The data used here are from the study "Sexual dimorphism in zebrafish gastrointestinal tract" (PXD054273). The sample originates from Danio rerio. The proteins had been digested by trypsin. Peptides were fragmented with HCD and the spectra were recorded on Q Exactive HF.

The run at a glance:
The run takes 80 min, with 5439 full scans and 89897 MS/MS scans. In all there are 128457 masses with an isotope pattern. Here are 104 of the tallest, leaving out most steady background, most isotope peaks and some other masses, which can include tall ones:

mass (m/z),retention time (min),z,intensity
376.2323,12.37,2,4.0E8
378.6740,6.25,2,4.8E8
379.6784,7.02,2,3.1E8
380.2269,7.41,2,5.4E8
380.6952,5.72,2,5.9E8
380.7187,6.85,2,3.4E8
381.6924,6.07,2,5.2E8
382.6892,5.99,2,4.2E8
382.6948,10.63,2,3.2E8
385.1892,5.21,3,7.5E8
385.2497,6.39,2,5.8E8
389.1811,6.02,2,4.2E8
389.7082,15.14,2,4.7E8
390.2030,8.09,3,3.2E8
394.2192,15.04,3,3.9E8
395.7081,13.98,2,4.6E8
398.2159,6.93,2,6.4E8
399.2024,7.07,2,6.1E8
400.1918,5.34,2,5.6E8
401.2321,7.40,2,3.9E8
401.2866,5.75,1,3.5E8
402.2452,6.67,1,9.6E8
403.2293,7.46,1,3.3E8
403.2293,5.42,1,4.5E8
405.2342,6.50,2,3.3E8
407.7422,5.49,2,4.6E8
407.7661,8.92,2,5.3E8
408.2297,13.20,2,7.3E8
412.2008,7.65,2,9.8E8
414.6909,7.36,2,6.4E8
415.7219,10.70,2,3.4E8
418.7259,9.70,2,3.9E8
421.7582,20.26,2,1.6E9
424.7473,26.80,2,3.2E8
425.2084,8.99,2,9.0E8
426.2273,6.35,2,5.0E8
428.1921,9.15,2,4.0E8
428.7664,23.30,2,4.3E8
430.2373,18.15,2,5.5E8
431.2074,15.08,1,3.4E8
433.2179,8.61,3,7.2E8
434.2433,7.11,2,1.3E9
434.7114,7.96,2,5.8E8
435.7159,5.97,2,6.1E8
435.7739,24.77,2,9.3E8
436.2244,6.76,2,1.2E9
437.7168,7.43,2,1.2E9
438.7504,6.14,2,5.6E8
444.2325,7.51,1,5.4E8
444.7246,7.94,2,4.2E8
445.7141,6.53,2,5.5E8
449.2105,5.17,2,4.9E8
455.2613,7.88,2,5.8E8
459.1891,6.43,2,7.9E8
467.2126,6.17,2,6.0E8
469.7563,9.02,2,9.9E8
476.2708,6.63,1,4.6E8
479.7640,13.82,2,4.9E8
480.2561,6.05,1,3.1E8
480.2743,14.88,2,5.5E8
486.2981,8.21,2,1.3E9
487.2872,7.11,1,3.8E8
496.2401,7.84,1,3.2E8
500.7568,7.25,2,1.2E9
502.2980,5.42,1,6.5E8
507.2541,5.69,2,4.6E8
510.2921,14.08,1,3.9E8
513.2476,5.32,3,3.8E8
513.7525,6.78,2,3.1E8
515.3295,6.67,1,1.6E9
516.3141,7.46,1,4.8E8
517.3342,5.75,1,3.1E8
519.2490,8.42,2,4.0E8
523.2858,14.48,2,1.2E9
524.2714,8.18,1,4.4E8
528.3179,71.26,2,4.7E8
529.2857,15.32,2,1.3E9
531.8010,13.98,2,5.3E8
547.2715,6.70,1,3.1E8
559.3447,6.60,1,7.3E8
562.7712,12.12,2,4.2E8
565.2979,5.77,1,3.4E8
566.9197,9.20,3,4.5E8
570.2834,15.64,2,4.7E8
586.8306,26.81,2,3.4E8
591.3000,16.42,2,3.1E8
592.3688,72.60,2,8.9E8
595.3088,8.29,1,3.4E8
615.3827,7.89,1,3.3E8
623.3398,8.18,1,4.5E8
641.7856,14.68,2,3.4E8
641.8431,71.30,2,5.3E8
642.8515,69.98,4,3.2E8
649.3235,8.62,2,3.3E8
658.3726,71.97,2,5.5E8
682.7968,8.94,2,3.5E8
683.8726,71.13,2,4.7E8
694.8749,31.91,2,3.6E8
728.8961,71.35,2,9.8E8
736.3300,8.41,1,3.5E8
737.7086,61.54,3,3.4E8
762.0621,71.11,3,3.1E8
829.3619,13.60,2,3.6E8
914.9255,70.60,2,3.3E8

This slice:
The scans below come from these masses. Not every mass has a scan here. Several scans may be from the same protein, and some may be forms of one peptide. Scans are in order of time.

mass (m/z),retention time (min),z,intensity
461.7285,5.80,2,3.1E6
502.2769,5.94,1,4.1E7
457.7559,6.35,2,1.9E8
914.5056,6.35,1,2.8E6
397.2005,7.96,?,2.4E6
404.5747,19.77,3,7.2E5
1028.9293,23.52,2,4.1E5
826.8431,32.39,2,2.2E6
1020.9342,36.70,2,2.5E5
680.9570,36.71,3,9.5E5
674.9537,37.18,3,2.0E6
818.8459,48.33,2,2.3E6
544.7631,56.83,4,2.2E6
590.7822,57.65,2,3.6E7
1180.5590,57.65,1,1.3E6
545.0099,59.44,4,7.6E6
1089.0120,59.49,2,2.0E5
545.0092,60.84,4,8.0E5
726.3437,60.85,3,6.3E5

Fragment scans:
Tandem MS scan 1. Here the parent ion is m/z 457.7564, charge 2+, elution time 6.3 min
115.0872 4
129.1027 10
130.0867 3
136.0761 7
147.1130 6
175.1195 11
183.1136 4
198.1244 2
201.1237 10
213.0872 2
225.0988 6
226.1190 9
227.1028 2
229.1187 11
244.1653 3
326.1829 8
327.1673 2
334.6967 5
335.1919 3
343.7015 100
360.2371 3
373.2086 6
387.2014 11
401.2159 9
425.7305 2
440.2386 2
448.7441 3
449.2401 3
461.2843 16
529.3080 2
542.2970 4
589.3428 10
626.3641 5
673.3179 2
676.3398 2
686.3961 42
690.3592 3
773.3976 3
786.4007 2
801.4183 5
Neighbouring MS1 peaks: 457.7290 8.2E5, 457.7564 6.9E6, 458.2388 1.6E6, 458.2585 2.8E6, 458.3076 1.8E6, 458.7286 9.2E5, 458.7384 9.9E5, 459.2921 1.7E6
Candidate: IDPQTGKR
How sure: 95%
From: Regucalcin (rgn, Q6TLF6)
Assigned peaks: 343.7015: y6^2+; 686.3961: y6; 461.2843: y4; 229.1187: b2; 175.1195: y1; 589.3428: y5; 201.1237: a2; 226.1190: internal PQ; 401.2159: y7^2+; 801.4183: y7; 334.6967: y6-H2O^2+; 449.2401: precursor-NH3^2+; 360.2371: y3; 335.1919: y6-NH3^2+; 198.1244: internal PQ-CO; 213.0872: internal DP; 327.1673: internal PQT

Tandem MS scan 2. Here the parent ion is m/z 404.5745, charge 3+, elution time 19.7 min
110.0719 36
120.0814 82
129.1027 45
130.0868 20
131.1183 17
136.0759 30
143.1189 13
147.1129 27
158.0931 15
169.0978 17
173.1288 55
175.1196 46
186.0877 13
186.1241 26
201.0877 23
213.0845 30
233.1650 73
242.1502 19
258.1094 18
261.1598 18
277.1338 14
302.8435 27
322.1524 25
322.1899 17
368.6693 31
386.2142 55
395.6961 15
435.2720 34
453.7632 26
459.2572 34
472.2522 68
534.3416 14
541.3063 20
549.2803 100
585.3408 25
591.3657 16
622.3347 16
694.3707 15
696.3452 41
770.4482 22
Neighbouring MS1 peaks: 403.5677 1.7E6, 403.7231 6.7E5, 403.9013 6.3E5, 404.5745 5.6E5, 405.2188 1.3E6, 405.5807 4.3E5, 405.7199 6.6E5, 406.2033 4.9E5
Candidate: LQTVK(cam)LPAER
How sure: 90%
From: Regucalcin (rgn, Q6TLF6)
Assigned peaks: 472.2522: y4; 175.1196: y1; 435.2720: y7^2+; 585.3408: y5; 770.4482: y6; 541.3063: y9-NH3^2+; 242.1502: b2; 158.0931: y1-NH3

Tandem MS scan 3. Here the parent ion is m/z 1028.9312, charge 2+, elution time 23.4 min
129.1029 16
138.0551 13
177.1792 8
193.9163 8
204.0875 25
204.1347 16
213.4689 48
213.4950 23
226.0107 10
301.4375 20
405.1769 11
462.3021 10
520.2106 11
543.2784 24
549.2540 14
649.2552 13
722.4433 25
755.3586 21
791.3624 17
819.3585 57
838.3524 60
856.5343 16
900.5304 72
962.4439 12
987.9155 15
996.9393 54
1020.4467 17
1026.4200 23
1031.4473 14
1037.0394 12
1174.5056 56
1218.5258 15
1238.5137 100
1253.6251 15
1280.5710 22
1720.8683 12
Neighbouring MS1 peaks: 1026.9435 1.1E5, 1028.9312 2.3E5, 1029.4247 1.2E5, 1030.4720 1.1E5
Candidate: M(ox)EKDEGIPDGM(ox)C(cam)IDTEGK
How sure: 90%
From: Regucalcin (rgn, Q6TLF6)
Assigned peaks: 1238.5137: y11; 819.3585: b7; 1174.5056: y11-CH4SO; 996.9393: precursor-CH4SO^2+; 1026.4200: y9; 755.3586: b7-CH4SO; 791.3624: a7; 204.1347: y2; 129.1029: y1-H2O; 1031.4473: b9; 549.2540: y5; 649.2552: b5; 405.1769: b3; 520.2106: b4

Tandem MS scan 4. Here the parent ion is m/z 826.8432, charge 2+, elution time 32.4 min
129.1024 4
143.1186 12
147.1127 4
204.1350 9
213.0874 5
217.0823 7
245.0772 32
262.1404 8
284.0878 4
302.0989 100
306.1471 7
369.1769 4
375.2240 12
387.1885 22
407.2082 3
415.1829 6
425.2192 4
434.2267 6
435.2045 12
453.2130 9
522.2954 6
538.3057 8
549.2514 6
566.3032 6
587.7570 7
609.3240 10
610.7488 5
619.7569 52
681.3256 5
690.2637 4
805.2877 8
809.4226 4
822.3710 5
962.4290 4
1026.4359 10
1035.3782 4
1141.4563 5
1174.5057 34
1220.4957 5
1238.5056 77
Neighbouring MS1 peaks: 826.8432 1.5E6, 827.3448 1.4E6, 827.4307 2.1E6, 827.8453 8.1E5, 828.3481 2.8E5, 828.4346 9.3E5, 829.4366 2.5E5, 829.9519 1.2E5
Against scan 3, the neutral mass is about 404.18 Da lighter. The peaks in common include scan 3's y2, y5, y9 and y11. Moved by the same mass: scan 3's b5 to 245.0772 (b2 here), b7 to 415.1829 (b4 here).
Candidate: DEGIPDGM(ox)C(cam)IDTEGK
How sure: 99%
From: Regucalcin (rgn, Q6TLF6)
Assigned peaks: 302.0989: b3; 1238.5056: y11; 619.7569: y11^2+; 1174.5057: y11-CH4SO; 245.0772: b2; 387.1885: a4; 1026.4359: y9; 204.1350: y2; 587.7570: y11-CH4SO^2+; 217.0823: a2; 415.1829: b4; 549.2514: y5; 434.2267: y4; 610.7488: y11-H2O^2+; 822.3710: y7; 1220.4957: y11-H2O; 1141.4563: y10; 213.0874: internal PD; 962.4290: y9-CH4SO; 147.1127: y1; 284.0878: b3-H2O; 129.1024: y1-H2O; 690.2637: internal PDGM(ox)C(cam)I

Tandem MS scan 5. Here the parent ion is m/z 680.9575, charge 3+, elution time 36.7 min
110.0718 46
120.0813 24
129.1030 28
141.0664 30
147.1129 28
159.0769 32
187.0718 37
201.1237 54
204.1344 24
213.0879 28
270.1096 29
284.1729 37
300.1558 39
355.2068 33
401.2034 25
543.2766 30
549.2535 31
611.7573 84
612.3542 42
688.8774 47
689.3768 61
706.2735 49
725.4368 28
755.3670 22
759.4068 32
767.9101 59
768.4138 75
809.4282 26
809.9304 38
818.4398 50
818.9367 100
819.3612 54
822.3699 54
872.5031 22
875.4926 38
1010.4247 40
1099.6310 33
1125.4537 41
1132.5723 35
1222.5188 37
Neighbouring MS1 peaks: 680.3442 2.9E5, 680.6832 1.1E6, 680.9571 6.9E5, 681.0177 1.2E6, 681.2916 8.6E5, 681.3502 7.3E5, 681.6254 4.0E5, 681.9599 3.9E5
Against scan 3, the neutral mass is about 16.00 Da lighter. The peaks in common include scan 3's b7, y2 and y5. Shifted by that mass: that scan's y9 to 1010.4247, y11 to 1222.5188.
Candidate: M(ox)EKDEGIPDGMC(cam)IDTEGK
How sure: 90%
From: Regucalcin (rgn, Q6TLF6)
Assigned peaks: 611.7573: y11^2+; 819.3612: b7; 822.3699: y7; 706.2735: b6; 1125.4537: y10; 1010.4247: y9; 300.1558: internal EGI; 1222.5188: y11; 549.2535: y5; 270.1096: internal PDG; 129.1030: y1-H2O; 213.0879: b2-CH4SO; 147.1129: y1; 204.1344: y2

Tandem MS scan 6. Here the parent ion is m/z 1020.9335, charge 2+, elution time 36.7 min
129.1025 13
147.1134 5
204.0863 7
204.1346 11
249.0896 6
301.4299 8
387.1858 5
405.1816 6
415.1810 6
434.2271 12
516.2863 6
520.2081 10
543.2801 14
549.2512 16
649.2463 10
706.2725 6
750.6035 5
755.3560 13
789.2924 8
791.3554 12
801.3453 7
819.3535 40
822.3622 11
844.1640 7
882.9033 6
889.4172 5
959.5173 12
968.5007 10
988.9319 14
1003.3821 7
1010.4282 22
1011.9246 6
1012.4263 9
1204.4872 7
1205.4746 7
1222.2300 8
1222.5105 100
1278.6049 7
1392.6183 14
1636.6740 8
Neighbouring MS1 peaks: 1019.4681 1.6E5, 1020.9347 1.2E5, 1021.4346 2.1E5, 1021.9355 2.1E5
Same neutral mass as scan 5, at another charge and at about the same time. Shared peaks include that scan's b6, b7, y1, y2, y5, y7, y9 and y11.
Candidate: M(ox)EKDEGIPDGMC(cam)IDTEGK
How sure: 99%
From: Regucalcin (rgn, Q6TLF6)
Assigned peaks: 1222.5105: y11; 819.3535: b7; 1010.4282: y9; 549.2512: y5; 988.9319: precursor-CH4SO^2+; 1392.6183: y13; 129.1025: y1-H2O; 755.3560: b7-CH4SO; 434.2271: y4; 204.1346: y2; 822.3622: y7; 520.2081: b4; 649.2463: b5; 1012.4263: precursor-NH3^2+; 1636.6740: y15; 1204.4872: y11-H2O; 1205.4746: y11-NH3; 801.3453: b7-H2O; 249.0896: a2; 706.2725: b6; 1011.9246: precursor-H2O^2+; 405.1816: b3; 415.1810: internal DEGI; 882.9033: y16^2+; 147.1134: y1

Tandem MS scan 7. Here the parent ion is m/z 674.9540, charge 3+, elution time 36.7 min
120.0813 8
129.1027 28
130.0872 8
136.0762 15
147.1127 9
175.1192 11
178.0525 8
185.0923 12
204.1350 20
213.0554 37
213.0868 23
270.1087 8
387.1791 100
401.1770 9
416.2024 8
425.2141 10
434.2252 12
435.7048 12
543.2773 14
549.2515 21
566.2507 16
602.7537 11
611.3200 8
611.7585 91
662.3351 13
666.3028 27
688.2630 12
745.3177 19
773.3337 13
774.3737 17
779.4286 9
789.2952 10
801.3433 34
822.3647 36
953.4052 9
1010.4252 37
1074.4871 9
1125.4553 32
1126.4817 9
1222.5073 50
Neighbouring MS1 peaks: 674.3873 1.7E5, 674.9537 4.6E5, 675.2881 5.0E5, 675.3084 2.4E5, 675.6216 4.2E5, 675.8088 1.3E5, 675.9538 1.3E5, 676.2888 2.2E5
Candidate: M(ox)E(-h2o)KDEGIPDGMC(cam)IDTEGK
How sure: 30%
Other contenders: M(ox)EKDE(-h2o)GIPDGMC(cam)IDTEGK (30%); M(ox)EKD(-h2o)EGIPDGMC(cam)IDTEGK (25%); none of these (15%)
From: Regucalcin (rgn, Q6TLF6)
Assigned peaks (best match): 611.7585: y11^2+; 1222.5073: y11; 1010.4252: y9; 822.3647: y7; 801.3433: b7; 1125.4553: y10; 129.1027: y1-H2O; 213.0868: internal PD; 549.2515: y5; 204.1350: y2; 662.3351: y6; 434.2252: y4; 688.2630: b6; 185.0923: internal PD-CO; 602.7537: y11-H2O^2+; 147.1127: y1; 953.4052: y8; 401.1770: b7^2+; 270.1087: internal PDG; 130.0872: y1-NH3

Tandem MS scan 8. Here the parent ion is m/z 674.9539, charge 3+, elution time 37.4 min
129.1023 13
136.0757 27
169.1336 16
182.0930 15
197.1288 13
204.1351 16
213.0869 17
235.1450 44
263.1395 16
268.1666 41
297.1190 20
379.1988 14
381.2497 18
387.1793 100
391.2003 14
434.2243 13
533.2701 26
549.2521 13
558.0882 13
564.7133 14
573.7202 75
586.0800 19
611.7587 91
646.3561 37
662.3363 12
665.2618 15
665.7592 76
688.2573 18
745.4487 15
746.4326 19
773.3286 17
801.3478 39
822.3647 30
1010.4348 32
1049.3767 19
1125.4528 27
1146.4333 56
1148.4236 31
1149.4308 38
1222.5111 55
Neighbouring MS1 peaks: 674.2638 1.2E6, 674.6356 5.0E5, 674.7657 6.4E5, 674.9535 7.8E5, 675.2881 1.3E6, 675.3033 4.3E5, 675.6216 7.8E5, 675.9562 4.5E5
Candidate: M(ox)E(-h2o)KDEGIPDGMC(cam)IDTEGK
How sure: 30%
Other contenders: M(ox)EKDE(-h2o)GIPDGMC(cam)IDTEGK (30%); M(ox)EKD(-h2o)EGIPDGMC(cam)IDTEGK (25%)
From: Regucalcin (rgn, Q6TLF6)
Assigned peaks (best match): 611.7587: y11^2+; 1222.5111: y11; 268.1666: internal GIP; 801.3478: b7; 1010.4348: y9; 822.3647: y7; 1125.4528: y10; 688.2573: b6; 204.1351: y2; 549.2521: y5; 129.1023: y1-H2O; 434.2243: y4; 662.3363: y6

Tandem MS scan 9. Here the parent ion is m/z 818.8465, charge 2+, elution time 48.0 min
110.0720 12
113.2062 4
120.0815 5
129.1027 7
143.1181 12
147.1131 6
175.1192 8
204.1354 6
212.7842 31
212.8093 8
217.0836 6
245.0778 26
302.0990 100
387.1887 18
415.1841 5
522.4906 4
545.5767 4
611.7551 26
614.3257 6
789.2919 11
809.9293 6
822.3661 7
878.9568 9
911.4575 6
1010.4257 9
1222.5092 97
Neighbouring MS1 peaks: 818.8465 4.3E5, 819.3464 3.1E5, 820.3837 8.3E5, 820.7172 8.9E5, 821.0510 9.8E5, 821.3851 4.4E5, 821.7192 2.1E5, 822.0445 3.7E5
Relative to scan 4, the neutral mass is about 15.99 Da lighter. The peaks in common include that scan's b2, b3, b4, y1, y2 and y7. Moved by the same mass, divided by the ion's charge: that scan's y9 to 1010.4257, y11 to 1222.5092, y11^2+ to 611.7551.
Candidate: DEGIPDGMC(cam)IDTEGK
How sure: 99%
From: Regucalcin (rgn, Q6TLF6)
Assigned peaks: 302.0990: b3; 1222.5092: y11; 245.0778: b2; 611.7551: y11^2+; 387.1887: a4; 1010.4257: y9; 129.1027: y1-H2O; 822.3661: y7; 217.0836: a2; 147.1131: y1; 204.1354: y2; 415.1841: b4

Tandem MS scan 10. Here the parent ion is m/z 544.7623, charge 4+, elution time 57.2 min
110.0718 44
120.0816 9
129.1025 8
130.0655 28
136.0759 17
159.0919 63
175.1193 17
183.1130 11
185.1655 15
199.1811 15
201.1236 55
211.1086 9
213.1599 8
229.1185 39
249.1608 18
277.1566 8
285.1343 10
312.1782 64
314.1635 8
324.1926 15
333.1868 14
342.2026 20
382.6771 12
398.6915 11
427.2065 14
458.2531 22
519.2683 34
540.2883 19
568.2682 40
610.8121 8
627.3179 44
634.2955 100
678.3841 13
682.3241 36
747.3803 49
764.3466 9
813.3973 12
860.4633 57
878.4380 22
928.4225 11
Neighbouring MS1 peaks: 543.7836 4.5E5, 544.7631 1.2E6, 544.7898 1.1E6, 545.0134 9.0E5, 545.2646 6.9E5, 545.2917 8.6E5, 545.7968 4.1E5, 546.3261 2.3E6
Candidate: HFDQVHLSNGLDWSLDHR
How sure: 99%
From: Regucalcin (rgn, Q6TLF6)
Assigned peaks: 312.1782: y2; 159.0919: imm W; 201.1236: internal LS; 110.0718: imm H; 627.3179: y5; 568.2682: b10^2+; 229.1185: internal LD; 682.3241: b12^2+; 540.2883: y4; 175.1193: y1; 427.2065: y3; 382.6771: b6^2+; 813.3973: y6; 183.1130: internal LS-H2O; 398.6915: y6-NH3^2+; 928.4225: y7; 285.1343: b2; 120.0816: imm F; 764.3466: b6; 314.1635: y5^2+

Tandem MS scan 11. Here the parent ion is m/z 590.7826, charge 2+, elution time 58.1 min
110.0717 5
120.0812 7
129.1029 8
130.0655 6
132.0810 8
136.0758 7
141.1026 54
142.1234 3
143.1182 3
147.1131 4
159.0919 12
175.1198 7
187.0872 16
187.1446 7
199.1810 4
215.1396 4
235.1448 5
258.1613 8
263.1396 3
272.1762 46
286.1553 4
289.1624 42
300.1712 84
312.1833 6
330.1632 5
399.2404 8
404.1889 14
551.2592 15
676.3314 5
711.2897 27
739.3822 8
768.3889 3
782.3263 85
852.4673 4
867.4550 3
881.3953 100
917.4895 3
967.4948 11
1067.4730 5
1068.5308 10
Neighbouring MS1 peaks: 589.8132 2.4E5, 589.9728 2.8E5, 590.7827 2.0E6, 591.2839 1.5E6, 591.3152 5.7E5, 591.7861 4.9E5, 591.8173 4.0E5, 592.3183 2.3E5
Candidate: LWVAC(cam)FN(deam)GGR
How sure: 99%
From: Regucalcin (rgn, Q6TLF6)
Assigned peaks: 881.3953: y8; 782.3263: y7; 300.1712: b2; 272.1762: a2; 289.1624: y3; 711.2897: y6; 551.2592: y5; 404.1889: y4; 159.0919: imm W; 399.2404: b3; 258.1613: internal WV-CO; 175.1198: y1; 120.0812: imm F; 1067.4730: y9; 286.1553: internal WV

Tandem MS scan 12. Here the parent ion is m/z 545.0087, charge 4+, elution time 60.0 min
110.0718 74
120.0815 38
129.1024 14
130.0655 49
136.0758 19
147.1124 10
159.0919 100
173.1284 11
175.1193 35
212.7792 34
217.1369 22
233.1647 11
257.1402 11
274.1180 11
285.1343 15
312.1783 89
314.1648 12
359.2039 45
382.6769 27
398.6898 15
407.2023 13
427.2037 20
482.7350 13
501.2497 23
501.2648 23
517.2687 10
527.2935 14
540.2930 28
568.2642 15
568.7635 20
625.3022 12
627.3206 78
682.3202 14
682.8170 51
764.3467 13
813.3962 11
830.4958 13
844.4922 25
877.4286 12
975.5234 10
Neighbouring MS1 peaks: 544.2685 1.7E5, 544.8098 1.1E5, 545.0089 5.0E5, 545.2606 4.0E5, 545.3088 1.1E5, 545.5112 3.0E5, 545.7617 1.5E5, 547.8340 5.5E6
Against scan 10, this peptide measures about 0.99 Da heavier. The peaks in common include scan 10's b6^2+, y1, y2, y3, y4, y5, y5^2+ and y6. Moved by the same mass, divided by the ion's charge: scan 10's b10^2+ to 568.7635, b12^2+ to 682.8170.
Candidate: HFDQVHLSN(deam)GLDWSLDHR
How sure: 90%
From: Regucalcin (rgn, Q6TLF6)
Assigned peaks: 159.0919: imm W; 312.1783: y2; 627.3206: y5; 110.0718: imm H; 682.8170: b12^2+; 120.0815: imm F; 175.1193: y1; 540.2930: y4; 382.6769: b6^2+; 427.2037: y3; 568.7635: b10^2+; 398.6898: y6-NH3^2+; 285.1343: b2; 764.3467: b6; 407.2023: y6^2+; 482.7350: b8^2+; 314.1648: y5^2+; 625.3022: b11^2+; 877.4286: b7; 257.1402: a2; 813.3962: y6; 274.1180: internal WS

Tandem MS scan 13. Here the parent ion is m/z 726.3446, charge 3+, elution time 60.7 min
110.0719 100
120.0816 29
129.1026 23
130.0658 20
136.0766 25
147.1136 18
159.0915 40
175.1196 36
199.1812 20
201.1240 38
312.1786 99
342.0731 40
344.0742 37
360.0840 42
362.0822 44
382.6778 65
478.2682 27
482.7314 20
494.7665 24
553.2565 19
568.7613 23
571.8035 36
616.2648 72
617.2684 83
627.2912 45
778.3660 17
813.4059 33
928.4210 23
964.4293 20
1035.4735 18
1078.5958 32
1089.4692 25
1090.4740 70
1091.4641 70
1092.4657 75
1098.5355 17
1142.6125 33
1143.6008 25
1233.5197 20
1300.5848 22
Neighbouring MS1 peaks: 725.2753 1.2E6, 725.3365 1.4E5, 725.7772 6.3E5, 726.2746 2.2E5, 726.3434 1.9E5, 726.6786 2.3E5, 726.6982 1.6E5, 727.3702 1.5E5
Same neutral mass as scan 12, in a different charge state. Recurring here: that scan's b6^2+, b8^2+, b10^2+, y1, y2 and y6.
Candidate: HFDQVHLSN(deam)GLDWSLDHR
How sure: 98%
From: Regucalcin (rgn, Q6TLF6)
Assigned peaks: 110.0719: imm H; 312.1786: y2; 382.6778: b6^2+; 627.2912: b5; 159.0915: imm W; 175.1196: y1; 813.4059: y6; 120.0816: imm F; 568.7613: b10^2+; 928.4210: y7; 1300.5848: y11; 482.7314: b8^2+; 1098.5355: y9

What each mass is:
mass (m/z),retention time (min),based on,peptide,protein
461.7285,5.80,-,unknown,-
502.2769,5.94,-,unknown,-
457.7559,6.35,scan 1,IDPQTGKR,rgn
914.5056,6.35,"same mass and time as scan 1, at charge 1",IDPQTGKR,rgn
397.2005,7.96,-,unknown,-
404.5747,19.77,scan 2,LQTVK(cam)LPAER,rgn
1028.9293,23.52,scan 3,M(ox)EKDEGIPDGM(ox)C(cam)IDTEGK,rgn
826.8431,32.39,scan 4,DEGIPDGM(ox)C(cam)IDTEGK,rgn
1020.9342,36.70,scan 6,M(ox)EKDEGIPDGMC(cam)IDTEGK,rgn
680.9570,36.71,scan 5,M(ox)EKDEGIPDGMC(cam)IDTEGK,rgn
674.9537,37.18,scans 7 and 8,M(ox)E(-h2o)KDEGIPDGMC(cam)IDTEGK (site uncertain),rgn
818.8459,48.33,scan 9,DEGIPDGMC(cam)IDTEGK,rgn
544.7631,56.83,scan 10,HFDQVHLSNGLDWSLDHR,rgn
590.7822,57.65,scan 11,LWVAC(cam)FN(deam)GGR,rgn
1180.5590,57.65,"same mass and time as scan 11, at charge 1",LWVAC(cam)FN(deam)GGR,rgn
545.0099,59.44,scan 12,HFDQVHLSN(deam)GLDWSLDHR,rgn
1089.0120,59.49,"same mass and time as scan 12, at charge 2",HFDQVHLSN(deam)GLDWSLDHR,rgn
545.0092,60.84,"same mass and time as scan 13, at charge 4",HFDQVHLSN(deam)GLDWSLDHR,rgn
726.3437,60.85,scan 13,HFDQVHLSN(deam)GLDWSLDHR,rgn

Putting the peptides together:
- Scans 1, 2, 3, 4, 5, 6, 7, 8, 9, 10, 11, 12 and 13: 6 peptides of Regucalcin (rgn, Q6TLF6). These scans cover residues 142-159, 192-219 and 223-240 of its 295 residues.